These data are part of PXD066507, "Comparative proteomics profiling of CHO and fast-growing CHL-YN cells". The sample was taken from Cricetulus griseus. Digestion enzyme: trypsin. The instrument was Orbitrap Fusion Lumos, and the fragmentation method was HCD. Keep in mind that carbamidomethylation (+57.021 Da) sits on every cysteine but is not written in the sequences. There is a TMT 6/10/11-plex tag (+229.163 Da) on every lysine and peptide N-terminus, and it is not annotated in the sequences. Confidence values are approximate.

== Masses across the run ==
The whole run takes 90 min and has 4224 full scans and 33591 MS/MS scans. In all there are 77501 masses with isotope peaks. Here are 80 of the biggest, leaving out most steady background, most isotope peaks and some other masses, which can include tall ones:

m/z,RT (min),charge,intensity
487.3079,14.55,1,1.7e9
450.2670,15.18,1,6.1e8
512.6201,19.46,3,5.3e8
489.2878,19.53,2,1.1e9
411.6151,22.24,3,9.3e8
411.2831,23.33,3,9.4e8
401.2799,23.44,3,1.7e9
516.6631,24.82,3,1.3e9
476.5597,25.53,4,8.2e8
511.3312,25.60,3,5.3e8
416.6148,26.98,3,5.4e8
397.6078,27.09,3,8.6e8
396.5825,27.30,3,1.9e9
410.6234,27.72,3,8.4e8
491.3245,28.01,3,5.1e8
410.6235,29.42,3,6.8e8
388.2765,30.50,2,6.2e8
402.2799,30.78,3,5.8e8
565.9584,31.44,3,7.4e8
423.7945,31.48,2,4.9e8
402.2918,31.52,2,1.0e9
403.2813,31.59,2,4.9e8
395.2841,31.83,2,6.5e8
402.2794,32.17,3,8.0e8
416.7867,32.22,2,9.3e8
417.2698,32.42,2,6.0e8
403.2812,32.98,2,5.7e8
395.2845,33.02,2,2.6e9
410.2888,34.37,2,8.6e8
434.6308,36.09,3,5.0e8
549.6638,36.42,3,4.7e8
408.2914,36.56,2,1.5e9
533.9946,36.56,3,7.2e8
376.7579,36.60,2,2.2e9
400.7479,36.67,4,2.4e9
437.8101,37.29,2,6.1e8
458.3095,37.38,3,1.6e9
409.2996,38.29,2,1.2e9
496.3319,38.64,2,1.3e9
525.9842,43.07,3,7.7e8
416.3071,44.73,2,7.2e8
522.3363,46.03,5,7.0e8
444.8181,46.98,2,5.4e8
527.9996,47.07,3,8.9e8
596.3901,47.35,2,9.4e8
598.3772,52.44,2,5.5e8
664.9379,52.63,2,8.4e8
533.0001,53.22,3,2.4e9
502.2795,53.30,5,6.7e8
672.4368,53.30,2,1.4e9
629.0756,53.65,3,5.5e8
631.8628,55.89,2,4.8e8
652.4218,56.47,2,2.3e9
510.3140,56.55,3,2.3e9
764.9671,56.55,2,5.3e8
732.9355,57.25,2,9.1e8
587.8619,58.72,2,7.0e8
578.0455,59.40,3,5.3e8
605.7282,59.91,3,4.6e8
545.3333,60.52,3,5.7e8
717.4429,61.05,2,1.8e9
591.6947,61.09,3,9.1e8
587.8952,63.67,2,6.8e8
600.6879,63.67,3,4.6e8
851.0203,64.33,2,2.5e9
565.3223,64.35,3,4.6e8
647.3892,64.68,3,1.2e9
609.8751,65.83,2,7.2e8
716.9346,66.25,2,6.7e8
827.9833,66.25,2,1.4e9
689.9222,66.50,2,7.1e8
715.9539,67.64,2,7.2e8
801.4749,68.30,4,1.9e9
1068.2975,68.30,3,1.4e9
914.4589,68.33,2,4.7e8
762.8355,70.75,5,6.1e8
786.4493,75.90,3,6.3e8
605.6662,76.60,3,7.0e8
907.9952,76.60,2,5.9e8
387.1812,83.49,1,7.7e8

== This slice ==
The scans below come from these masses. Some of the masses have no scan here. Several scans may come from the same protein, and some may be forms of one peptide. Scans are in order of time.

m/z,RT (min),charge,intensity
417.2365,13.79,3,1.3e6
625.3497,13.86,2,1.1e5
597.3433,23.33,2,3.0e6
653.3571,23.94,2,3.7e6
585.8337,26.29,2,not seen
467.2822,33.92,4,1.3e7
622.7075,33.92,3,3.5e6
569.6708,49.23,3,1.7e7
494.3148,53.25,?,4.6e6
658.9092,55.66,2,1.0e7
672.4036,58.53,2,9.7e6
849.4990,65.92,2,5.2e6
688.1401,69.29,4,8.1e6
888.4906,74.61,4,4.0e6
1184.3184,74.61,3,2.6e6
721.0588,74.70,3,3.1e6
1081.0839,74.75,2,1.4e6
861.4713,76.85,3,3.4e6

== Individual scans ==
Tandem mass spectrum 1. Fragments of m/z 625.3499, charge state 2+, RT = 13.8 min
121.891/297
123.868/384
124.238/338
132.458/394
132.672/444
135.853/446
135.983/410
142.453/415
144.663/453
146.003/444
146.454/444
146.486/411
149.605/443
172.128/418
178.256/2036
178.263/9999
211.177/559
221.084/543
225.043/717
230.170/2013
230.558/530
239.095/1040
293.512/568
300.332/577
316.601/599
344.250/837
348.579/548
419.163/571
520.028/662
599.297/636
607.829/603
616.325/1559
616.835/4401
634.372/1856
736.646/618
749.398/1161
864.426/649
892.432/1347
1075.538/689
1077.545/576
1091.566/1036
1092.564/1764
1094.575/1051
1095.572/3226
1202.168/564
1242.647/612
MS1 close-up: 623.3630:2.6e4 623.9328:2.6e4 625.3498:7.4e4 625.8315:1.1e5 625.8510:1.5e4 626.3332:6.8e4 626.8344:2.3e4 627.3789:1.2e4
Proposed peptide: RDDSGNK
Reliability: probable
Source protein: ADP-ribose pyrophosphatase, mitochondrial (Nudt9, G3IGY6)
Peak labels:
- tag ion, 230.170
- b3-NH3, 599.297
- b3, 616.325
- precursor-NH3^2, 616.835
- y4, 634.372
- y5, 749.398
- y6, 864.426

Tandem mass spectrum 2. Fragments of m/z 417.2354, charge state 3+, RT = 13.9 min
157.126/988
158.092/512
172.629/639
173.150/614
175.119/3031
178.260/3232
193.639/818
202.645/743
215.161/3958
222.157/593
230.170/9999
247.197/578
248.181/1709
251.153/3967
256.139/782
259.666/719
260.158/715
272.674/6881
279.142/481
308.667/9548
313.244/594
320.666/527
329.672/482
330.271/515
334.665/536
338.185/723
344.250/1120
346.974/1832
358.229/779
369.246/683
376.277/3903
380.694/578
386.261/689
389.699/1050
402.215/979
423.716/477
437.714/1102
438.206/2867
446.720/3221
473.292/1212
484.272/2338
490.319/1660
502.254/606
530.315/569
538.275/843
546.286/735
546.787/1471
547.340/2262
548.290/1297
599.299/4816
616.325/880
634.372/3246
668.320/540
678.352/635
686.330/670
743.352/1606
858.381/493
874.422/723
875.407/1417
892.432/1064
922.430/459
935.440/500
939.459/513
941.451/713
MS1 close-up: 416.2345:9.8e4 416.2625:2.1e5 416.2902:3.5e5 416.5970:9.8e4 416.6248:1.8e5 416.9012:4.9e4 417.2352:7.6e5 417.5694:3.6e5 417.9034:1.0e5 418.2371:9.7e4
Proposed peptide: RDDSGNK
Reliability: secure
Source protein: ADP-ribose pyrophosphatase, mitochondrial (Nudt9, G3IGY6)
Peak labels:
- b1^2, 193.639
- tag ion, 230.170
- b2^2, 251.153
- b3^2, 308.667
- y1, 376.277
- b5^2, 380.694
- b6^2, 437.714
- y2-NH3, 473.292
- b2-NH3, 484.272
- y2, 490.319
- y3-NH3, 530.315
- y3, 547.340
- b3-NH3, 599.299
- b3, 616.325
- y4, 634.372
- b4-NH3, 686.330
- b5-NH3, 743.352
- b6, 874.422

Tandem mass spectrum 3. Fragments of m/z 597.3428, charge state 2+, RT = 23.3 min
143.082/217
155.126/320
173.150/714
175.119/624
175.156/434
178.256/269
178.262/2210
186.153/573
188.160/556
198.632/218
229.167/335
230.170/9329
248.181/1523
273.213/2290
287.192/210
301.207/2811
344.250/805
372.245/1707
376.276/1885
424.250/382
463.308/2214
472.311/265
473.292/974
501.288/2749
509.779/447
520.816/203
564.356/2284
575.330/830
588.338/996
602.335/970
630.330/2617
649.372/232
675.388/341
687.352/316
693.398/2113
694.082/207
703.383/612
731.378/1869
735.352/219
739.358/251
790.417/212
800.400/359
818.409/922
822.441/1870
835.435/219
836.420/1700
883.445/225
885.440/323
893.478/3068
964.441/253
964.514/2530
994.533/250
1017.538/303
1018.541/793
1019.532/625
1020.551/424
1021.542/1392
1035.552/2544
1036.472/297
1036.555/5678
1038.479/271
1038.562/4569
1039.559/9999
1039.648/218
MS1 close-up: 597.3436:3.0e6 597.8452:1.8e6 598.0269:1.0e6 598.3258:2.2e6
Proposed peptide: AAEETSK
Reliability: secure
Source protein: Centromere-associated protein E (H671_1g1131, A0A061IRF6)
Peak labels:
- tag ion, 230.170
- a1, 273.213
- b1, 301.207
- a2, 344.250
- b2, 372.245
- y1, 376.276
- y2, 463.308
- a3, 473.292
- b3, 501.288
- y3, 564.356
- precursor-H2O^2, 588.338
- a4, 602.335
- b4, 630.330
- y4-H2O, 675.388
- y4, 693.398
- a5, 703.383
- b5, 731.378
- a6, 790.417
- b6-H2O, 800.400
- b6, 818.409
- y5, 822.441
- y6, 893.478

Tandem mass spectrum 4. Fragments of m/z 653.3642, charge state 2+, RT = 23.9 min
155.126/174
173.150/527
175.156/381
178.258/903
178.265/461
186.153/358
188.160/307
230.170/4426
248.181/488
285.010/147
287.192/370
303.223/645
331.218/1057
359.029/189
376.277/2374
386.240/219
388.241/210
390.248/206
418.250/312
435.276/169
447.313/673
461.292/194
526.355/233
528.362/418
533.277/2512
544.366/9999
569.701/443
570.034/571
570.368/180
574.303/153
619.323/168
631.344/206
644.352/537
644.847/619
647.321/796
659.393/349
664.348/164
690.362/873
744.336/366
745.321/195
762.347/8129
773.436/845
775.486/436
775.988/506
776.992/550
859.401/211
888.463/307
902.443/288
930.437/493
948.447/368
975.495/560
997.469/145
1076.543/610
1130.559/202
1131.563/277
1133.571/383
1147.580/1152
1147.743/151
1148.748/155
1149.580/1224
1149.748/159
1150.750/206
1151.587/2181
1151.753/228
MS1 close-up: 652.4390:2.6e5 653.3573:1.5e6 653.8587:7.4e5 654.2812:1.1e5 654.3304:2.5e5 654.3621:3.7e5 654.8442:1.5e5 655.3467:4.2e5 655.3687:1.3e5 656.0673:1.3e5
Proposed peptide: TSDNDPAK
Reliability: probable
Source protein: Small ribosomal subunit protein mS29 (Dap3, G3HC35)
Peak labels:
- tag ion, 230.170
- a1, 303.223
- b1, 331.218
- y1, 376.277
- b2, 418.250
- y2, 447.313
- y3-H2O, 526.355
- b3, 533.277
- y3, 544.366
- a4, 619.323
- precursor-H2O^2, 644.352
- precursor-NH3^2, 644.847
- b4, 647.321
- y4, 659.393
- b5-H2O, 744.336
- b5-NH3, 745.321
- b5, 762.347
- y5, 773.436
- b6, 859.401
- y6, 888.463
- a7, 902.443
- b7, 930.437
- y7, 975.495

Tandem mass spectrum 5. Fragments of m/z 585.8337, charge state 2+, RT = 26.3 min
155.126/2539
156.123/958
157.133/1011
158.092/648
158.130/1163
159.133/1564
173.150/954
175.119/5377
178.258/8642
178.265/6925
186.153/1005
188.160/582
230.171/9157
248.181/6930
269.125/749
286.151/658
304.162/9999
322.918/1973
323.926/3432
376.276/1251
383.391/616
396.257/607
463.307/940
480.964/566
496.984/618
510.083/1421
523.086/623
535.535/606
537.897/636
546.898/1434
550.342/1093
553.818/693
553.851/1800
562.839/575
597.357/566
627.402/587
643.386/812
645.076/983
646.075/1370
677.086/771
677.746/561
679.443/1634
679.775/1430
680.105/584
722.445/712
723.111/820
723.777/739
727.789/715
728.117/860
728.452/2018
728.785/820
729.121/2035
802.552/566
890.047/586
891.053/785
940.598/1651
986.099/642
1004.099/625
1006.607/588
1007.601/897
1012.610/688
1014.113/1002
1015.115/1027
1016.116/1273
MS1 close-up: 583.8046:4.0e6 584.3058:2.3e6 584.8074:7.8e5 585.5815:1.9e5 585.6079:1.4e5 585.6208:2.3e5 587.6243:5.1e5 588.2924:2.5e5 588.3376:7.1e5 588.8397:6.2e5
Proposed peptide: unknown

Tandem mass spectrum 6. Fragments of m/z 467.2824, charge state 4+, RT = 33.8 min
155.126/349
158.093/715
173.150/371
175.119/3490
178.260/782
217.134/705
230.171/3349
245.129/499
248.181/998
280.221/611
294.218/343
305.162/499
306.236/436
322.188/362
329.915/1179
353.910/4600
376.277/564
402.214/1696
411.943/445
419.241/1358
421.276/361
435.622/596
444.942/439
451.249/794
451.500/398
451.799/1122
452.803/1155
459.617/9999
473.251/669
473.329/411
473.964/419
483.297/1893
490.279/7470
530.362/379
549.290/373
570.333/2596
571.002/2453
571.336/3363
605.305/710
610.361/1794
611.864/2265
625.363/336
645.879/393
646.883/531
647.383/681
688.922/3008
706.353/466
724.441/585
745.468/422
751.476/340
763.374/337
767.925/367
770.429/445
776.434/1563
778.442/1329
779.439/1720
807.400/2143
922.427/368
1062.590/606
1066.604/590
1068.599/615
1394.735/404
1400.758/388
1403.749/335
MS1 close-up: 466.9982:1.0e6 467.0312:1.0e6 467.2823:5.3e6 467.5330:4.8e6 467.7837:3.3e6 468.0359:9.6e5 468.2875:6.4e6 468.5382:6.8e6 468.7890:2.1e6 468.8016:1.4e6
Proposed peptide: KKDTTDAPFR
Reliability: secure
Source protein: Leukocyte elastase inhibitor (Serpinb1, G3GWX6)
Peak labels:
- y1-NH3, 158.093
- y1, 175.119
- internal-PF-CO, 217.134
- tag ion, 230.171
- internal-PF, 245.129
- b1^2, 294.218
- y2-NH3, 305.162
- y2, 322.188
- b3^3, 353.910
- y3-NH3, 402.214
- y3, 419.241
- b5^3, 421.276
- b6^3, 459.617
- y4-NH3, 473.251
- b7^3, 483.297
- y4, 490.279
- b3^2, 530.362
- y5, 605.305
- b6^2, 688.922
- y6, 706.353
- b7^2, 724.441
- y7, 807.400
- y8, 922.427

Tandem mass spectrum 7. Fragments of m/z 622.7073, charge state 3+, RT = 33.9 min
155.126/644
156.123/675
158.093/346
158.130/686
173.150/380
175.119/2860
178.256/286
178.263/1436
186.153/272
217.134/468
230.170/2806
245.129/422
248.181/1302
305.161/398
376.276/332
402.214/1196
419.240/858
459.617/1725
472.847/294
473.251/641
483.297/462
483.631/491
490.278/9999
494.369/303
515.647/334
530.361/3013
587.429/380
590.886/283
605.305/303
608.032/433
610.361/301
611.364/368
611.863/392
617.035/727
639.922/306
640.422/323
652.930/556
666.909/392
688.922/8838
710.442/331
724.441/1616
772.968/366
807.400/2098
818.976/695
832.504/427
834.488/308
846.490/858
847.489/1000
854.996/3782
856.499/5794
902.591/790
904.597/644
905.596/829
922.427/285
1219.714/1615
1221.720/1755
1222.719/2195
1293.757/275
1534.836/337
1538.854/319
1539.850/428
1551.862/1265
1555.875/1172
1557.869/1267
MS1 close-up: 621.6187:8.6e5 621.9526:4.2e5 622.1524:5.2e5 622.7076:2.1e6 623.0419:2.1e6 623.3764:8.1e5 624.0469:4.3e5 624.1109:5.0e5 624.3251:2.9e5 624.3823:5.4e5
Same neutral mass as scan 6, at another charge and at about the same time. Recurring here: that scan's b6^2, b7^2, y1, y3, y4, y5, y7 and y8.
Proposed peptide: KKDTTDAPFR
Reliability: secure
Source protein: Leukocyte elastase inhibitor (Serpinb1, G3GWX6)
Peak labels:
- y1-NH3, 158.093
- y1, 175.119
- internal-PF-CO, 217.134
- tag ion, 230.170
- internal-PF, 245.129
- y2-NH3, 305.161
- y3-NH3, 402.214
- y3, 419.240
- b2^2, 472.847
- y4-NH3, 473.251
- y4, 490.278
- b3^2, 530.361
- b1, 587.429
- y5, 605.305
- precursor-NH3^3, 617.035
- b6^2, 688.922
- b7^2, 724.441
- b8^2, 772.968
- y7, 807.400
- y8, 922.427

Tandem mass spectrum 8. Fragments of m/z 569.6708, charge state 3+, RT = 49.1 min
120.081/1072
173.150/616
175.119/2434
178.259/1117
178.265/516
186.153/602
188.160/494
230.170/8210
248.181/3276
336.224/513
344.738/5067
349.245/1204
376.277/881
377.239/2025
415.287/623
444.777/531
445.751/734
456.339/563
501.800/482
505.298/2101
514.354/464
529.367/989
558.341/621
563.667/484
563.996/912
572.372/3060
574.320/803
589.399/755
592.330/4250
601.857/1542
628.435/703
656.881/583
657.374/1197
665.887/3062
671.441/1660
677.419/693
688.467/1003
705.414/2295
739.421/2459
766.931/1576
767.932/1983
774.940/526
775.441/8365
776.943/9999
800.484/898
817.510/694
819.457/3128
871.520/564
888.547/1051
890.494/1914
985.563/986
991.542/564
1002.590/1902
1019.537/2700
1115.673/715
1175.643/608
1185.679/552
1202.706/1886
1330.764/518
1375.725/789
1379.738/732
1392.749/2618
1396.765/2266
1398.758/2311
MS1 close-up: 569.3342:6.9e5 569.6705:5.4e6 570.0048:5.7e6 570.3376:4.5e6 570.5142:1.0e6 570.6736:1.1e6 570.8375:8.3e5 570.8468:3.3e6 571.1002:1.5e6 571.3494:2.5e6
Proposed peptide: FQSLNAEVGKR
Reliability: secure
Source protein: Leukocyte elastase inhibitor (Serpinb1, G3GWX6)
Peak labels:
- immonium F, 120.081
- y1, 175.119
- tag ion, 230.170
- y4-NH3^2, 336.224
- y4^2, 344.738
- a1, 349.245
- b1, 377.239
- internal-GK, 415.287
- y6^2, 444.777
- y7^2, 501.800
- b2, 505.298
- internal-VGK, 514.354
- y8^2, 558.341
- precursor-H2O^3, 563.667
- precursor-NH3^3, 563.996
- y3-NH3, 572.372
- b3-H2O, 574.320
- y3, 589.399
- b3, 592.330
- y9^2, 601.857
- y10-H2O^2, 656.881
- y10-NH3^2, 657.374
- y10^2, 665.887
- y4-NH3, 671.441
- a4, 677.419
- y4, 688.467
- b4, 705.414
- y5-NH3, 800.484
- y5, 817.510
- b5, 819.457
- y6-NH3, 871.520
- y6, 888.547
- b6, 890.494
- y7-NH3, 985.563
- a7, 991.542
- y7, 1002.590
- b7, 1019.537
- y8, 1115.673
- y9-NH3, 1185.679
- y9, 1202.706
- y10, 1330.764

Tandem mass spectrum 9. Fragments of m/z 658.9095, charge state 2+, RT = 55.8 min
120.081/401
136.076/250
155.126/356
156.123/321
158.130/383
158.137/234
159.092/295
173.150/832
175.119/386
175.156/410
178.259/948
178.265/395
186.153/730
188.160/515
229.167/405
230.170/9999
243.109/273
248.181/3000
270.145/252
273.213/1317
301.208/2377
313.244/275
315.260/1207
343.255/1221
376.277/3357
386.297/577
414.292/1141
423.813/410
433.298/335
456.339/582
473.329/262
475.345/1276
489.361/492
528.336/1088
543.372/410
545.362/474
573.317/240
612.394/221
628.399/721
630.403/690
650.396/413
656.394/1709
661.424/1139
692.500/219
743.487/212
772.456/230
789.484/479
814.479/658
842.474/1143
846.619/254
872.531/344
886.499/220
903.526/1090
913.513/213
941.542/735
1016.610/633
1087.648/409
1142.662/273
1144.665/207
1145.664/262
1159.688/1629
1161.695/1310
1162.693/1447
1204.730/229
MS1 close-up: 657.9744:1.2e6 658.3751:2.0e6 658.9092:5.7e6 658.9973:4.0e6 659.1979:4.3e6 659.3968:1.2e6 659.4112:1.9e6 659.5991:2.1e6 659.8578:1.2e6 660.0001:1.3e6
Proposed peptide: AINQWVK
Reliability: secure
Source protein: Leukocyte elastase inhibitor (Serpinb1, G3GWX6)
Peak labels:
- immonium W, 159.092
- tag ion, 230.170
- a1, 273.213
- b1, 301.208
- y1, 376.277
- a2, 386.297
- b2, 414.292
- y2, 475.345
- b3, 528.336
- a4, 628.399
- precursor-NH3^2, 650.396
- b4, 656.394
- y3, 661.424
- y4-NH3, 772.456
- y4, 789.484
- a5, 814.479
- b5, 842.474
- y5-NH3, 886.499
- y5, 903.526
- b6, 941.542
- y6, 1016.610

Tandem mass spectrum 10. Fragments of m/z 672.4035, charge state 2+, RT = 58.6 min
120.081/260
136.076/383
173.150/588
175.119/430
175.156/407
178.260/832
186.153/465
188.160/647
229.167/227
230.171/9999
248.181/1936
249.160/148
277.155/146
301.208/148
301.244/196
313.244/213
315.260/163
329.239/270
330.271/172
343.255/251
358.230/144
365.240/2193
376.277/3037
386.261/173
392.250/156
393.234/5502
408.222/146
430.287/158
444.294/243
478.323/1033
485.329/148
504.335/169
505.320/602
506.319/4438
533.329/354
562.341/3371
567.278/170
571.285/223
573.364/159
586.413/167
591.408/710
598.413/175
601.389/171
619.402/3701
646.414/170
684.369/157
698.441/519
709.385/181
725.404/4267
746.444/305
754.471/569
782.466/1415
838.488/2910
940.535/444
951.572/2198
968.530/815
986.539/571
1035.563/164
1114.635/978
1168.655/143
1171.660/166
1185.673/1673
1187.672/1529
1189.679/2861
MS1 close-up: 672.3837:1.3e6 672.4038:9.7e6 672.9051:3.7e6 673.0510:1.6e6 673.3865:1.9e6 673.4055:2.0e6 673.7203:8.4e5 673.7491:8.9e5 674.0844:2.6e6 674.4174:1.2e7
Proposed peptide: YLLYGEK
Reliability: secure
Source protein: Small ribosomal subunit protein mS29 (Dap3, G3HC35)
Peak labels:
- immonium Y, 136.076
- tag ion, 230.171
- internal-LY-CO, 249.160
- internal-LY, 277.155
- a1, 365.240
- y1, 376.277
- b1, 393.234
- a2, 478.323
- y2, 505.320
- b2, 506.319
- y3, 562.341
- a3, 591.408
- b3-H2O, 601.389
- b3, 619.402
- y4, 725.404
- a4, 754.471
- b4, 782.466
- y5, 838.488
- a6, 940.535
- y6, 951.572
- b6, 968.530

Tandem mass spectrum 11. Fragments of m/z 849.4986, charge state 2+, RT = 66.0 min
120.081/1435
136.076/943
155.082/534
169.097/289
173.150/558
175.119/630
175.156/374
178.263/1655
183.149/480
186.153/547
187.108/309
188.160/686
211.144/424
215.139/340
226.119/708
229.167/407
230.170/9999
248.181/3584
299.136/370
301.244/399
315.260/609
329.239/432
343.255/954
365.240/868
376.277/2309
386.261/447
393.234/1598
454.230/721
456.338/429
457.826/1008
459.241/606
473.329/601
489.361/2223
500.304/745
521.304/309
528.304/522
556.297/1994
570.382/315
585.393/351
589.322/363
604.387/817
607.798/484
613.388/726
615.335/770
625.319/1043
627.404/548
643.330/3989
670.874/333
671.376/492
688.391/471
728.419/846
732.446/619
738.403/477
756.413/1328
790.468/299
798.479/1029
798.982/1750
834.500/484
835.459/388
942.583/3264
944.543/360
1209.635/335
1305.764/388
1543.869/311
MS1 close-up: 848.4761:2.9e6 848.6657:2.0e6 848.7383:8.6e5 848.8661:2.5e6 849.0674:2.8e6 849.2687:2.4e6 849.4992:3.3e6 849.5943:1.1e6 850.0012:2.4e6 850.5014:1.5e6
Proposed peptide: YYSIPLQDLK
Reliability: secure
Source protein: Small ribosomal subunit protein mS29 (Dap3, G3HC35)
Peak labels:
- immonium Y, 136.076
- tag ion, 230.170
- a1, 365.240
- y1, 376.277
- b1, 393.234
- internal-PLQD, 454.230
- y2, 489.361
- a2, 528.304
- b2, 556.297
- y3, 604.387
- a3, 615.335
- b3-H2O, 625.319
- b3, 643.330
- a4, 728.419
- y4, 732.446
- b4-H2O, 738.403
- b4, 756.413
- b5-H2O, 835.459
- y6, 942.583
- b8, 1209.635
- y9, 1305.764

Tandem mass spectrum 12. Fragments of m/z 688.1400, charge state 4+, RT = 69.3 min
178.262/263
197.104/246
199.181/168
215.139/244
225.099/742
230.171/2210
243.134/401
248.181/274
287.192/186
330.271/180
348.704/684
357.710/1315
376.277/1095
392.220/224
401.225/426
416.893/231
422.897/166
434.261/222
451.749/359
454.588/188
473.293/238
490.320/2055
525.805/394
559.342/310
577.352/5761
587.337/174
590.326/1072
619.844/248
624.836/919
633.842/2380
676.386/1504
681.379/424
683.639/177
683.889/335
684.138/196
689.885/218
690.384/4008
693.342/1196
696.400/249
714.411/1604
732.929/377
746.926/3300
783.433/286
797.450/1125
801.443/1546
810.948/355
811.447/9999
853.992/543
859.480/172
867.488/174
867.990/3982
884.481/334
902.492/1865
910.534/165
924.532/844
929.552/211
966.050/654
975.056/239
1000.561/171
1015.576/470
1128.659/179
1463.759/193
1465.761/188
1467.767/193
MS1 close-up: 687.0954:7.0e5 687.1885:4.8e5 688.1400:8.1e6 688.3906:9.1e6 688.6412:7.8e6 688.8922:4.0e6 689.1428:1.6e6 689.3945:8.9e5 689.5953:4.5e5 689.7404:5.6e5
Proposed peptide: unidentified

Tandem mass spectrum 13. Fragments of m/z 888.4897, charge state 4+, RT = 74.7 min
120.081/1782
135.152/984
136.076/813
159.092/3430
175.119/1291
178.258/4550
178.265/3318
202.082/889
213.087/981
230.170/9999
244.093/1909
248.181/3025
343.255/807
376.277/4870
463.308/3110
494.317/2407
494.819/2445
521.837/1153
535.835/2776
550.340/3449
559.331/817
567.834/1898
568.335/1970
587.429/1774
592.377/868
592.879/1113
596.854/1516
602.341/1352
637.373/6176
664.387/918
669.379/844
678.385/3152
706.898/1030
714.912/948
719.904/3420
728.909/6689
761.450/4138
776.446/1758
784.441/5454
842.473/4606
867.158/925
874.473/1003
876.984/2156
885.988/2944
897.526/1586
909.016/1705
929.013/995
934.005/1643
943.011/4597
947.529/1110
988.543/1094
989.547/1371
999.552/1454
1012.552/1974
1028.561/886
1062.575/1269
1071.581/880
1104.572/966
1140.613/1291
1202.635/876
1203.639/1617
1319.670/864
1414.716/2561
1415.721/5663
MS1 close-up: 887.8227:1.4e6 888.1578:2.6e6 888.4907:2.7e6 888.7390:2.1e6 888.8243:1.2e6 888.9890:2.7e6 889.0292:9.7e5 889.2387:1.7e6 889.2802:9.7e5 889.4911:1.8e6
Proposed peptide: FKLEESYTLNSNLGSLGVQDLFSSSK
Reliability: secure
Source protein: Leukocyte elastase inhibitor (Serpinb1, G3GWX6)
Peak labels:
- immonium F, 120.081
- immonium Y, 136.076
- internal-NS, 202.082
- tag ion, 230.170
- internal-QD, 244.093
- y1, 376.277
- y2, 463.308
- y3, 550.340
- b6^2, 596.854
- y4, 637.373
- b7-H2O^2, 669.379
- b7^2, 678.385
- b8-H2O^2, 719.904
- b8^2, 728.909
- b9-H2O^2, 776.446
- y5, 784.441
- b10^2, 842.473
- b11-H2O^2, 876.984
- b11^2, 885.988
- y6, 897.526
- b12-H2O^2, 934.005
- b12^2, 943.011
- b13^2, 999.552
- y7, 1012.552
- b15-H2O^2, 1062.575
- b15^2, 1071.581
- y8, 1140.613

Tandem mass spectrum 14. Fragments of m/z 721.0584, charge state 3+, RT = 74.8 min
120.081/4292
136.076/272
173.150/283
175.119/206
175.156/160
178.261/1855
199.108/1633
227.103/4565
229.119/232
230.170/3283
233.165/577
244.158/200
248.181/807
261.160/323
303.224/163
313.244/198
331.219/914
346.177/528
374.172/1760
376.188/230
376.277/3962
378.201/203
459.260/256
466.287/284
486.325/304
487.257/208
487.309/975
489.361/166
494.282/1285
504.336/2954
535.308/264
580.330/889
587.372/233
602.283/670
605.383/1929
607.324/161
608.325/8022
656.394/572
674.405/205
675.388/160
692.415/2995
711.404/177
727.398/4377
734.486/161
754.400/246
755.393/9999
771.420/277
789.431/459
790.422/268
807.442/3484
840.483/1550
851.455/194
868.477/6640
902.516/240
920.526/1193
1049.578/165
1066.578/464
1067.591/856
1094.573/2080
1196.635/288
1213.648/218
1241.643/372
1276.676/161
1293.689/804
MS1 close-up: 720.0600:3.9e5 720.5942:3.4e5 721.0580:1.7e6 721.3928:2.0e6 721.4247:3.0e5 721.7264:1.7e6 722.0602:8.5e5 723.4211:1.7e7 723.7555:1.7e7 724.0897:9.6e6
Proposed peptide: TYNFLPEFLDSTQK
Reliability: secure
Source protein: Leukocyte elastase inhibitor (Serpinb1, G3GWX6)
Peak labels:
- immonium F, 120.081
- immonium Y, 136.076
- internal-PE-CO, 199.108
- internal-PE, 227.103
- internal-LD, 229.119
- tag ion, 230.170
- internal-FL-CO, 233.165
- y2-NH3^2, 244.158
- internal-FL, 261.160
- a1, 303.224
- b1, 331.219
- internal-PEF, 374.172
- internal-FLD, 376.188
- y1, 376.277
- a2, 466.287
- y2-H2O, 486.325
- internal-FLPE, 487.257
- y2-NH3, 487.309
- b2, 494.282
- y2, 504.336
- a3, 580.330
- y3-H2O, 587.372
- internal-PEFLD, 602.283
- y3, 605.383
- b3, 608.325
- y4-H2O, 674.405
- y4-NH3, 675.388
- y4, 692.415
- a4, 727.398
- b4, 755.393
- y5-H2O, 789.431
- y5-NH3, 790.422
- y5, 807.442
- a5, 840.483
- b5-NH3, 851.455
- b5, 868.477
- y6-H2O, 902.516
- y6, 920.526
- y7-H2O, 1049.578
- a7, 1066.578
- y7, 1067.591
- b7, 1094.573
- y8, 1196.635
- a8, 1213.648
- b8, 1241.643
- y9, 1293.689

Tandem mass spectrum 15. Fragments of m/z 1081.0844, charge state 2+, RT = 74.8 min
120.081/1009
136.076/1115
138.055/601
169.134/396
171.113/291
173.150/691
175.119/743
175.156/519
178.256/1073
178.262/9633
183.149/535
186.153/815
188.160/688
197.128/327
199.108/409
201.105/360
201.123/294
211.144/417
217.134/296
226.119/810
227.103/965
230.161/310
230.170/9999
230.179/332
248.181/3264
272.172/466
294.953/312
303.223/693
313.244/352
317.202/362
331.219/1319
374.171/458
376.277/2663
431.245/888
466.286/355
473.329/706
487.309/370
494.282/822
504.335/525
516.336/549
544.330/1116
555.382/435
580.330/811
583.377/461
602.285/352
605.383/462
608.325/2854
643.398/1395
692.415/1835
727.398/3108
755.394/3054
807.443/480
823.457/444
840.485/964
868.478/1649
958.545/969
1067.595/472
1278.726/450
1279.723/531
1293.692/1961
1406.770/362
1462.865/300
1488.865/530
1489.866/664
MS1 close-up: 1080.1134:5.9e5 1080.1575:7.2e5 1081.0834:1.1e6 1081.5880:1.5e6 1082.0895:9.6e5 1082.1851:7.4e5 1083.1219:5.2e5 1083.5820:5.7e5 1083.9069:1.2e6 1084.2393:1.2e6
The same neutral mass as scan 14, at another charge and at about the same time. Shared peaks include that scan's b5, y1, y2, y3, y4, y5, y7 and y9.
Proposed peptide: TYNFLPEFLDSTQK
Reliability: secure
Source protein: Leukocyte elastase inhibitor (Serpinb1, G3GWX6)
Peak labels:
- immonium F, 120.081
- immonium Y, 136.076
- tag ion, 230.170
- a1, 303.223
- b1, 331.219
- internal-PEF, 374.171
- y1, 376.277
- a2, 466.286
- y2-NH3, 487.309
- b2, 494.282
- y2, 504.335
- a3, 580.330
- internal-PEFLD, 602.285
- y3, 605.383
- b3, 608.325
- y4, 692.415
- a4, 727.398
- b4, 755.394
- y5, 807.443
- a5, 840.485
- b5, 868.478
- y7, 1067.595
- y9, 1293.692
- y10, 1406.770
Further peaks fit a co-eluting peptide: SNLVISDPIPGAKPLPVPPELAPFVGR [z=3] - y1 175.119, b2 431.245, b3 544.330, b4 643.398, b7 958.545, y12 1278.726, y14 1488.865

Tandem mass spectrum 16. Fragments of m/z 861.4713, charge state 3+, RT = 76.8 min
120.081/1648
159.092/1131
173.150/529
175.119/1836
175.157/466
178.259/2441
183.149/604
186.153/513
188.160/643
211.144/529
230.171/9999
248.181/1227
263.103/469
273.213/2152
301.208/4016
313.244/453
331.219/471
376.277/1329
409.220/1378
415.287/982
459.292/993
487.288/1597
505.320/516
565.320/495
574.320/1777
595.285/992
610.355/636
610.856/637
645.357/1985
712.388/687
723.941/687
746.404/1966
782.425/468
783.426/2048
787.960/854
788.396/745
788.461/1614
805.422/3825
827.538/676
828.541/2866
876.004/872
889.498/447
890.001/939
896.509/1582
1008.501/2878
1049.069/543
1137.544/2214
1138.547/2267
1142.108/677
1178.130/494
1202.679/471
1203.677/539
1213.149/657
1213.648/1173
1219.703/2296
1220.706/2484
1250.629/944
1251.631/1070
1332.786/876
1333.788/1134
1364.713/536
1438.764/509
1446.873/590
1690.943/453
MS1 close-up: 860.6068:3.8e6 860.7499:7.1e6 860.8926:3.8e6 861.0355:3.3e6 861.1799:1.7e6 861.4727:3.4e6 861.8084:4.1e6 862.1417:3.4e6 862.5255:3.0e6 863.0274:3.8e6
Proposed peptide: AWSATFDELIGKPIGEFSR
Reliability: secure
Source protein: Solute carrier family 7 (cationic amino acid transporter, y+ system), member 1 (Slc7a1, A0A8C2QLB8)
Peak labels:
- immonium F, 120.081
- immonium W, 159.092
- y1, 175.119
- internal-PI-CO, 183.149
- internal-PI, 211.144
- tag ion, 230.171
- internal-FD, 263.103
- a1, 273.213
- b1, 301.208
- y3, 409.220
- internal-GK, 415.287
- a2, 459.292
- b2, 487.288
- b3, 574.320
- y5, 595.285
- y9^2, 610.355
- y9^2 13C, 610.856
- b4, 645.357
- b5, 746.404
- y12^2, 787.960
- y7-NH3, 788.396
- y12^2 13C, 788.461
- y7, 805.422
- b12^2, 889.498
- b12^2 13C, 890.001
- b7, 1008.501
- b8, 1137.544
- b8 13C, 1138.547
- y9-NH3, 1202.679
- y9-NH3 13C, 1203.677
- y9, 1219.703
- y9 13C, 1220.706
- b9, 1250.629
- b9 13C, 1251.631
- y10, 1332.786
- y10 13C, 1333.788

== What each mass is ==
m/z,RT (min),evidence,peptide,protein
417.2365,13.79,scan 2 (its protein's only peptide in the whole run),RDDSGNK,Nudt9 (rests on one peptide)
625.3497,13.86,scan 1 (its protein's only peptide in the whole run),RDDSGNK,Nudt9 (rests on one peptide)
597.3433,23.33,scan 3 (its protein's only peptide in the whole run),AAEETSK,Centromere-associated protein E (A0A061IRF6) (rests on one peptide)
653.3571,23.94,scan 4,TSDNDPAK,Dap3
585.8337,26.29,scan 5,unassigned,-
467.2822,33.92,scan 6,KKDTTDAPFR,Serpinb1
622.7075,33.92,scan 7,KKDTTDAPFR,Serpinb1
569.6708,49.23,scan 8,FQSLNAEVGKR,Serpinb1
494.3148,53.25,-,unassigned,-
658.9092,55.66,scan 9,AINQWVK,Serpinb1
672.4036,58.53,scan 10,YLLYGEK,Dap3
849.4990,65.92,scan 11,YYSIPLQDLK,Dap3
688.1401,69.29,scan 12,unassigned,-
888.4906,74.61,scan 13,FKLEESYTLNSNLGSLGVQDLFSSSK,Serpinb1
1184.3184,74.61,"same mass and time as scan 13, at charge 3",FKLEESYTLNSNLGSLGVQDLFSSSK,Serpinb1
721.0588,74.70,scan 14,TYNFLPEFLDSTQK,Serpinb1
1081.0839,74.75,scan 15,TYNFLPEFLDSTQK,Serpinb1
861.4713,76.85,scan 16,AWSATFDELIGKPIGEFSR,Slc7a1

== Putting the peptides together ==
- Scans 4, 10 and 11: 3 peptides of Small ribosomal subunit protein mS29 (Dap3, G3HC35). These scans cover residues 44-51, 60-69 and 117-123 of its 391 residues.
- Scans 6, 7, 8, 9, 13, 14 and 15: 5 peptides of Leukocyte elastase inhibitor (Serpinb1, G3GWX6). These scans cover residues 70-80, 97-110, 131-137, 177-186 and 276-301 of its 379 residues.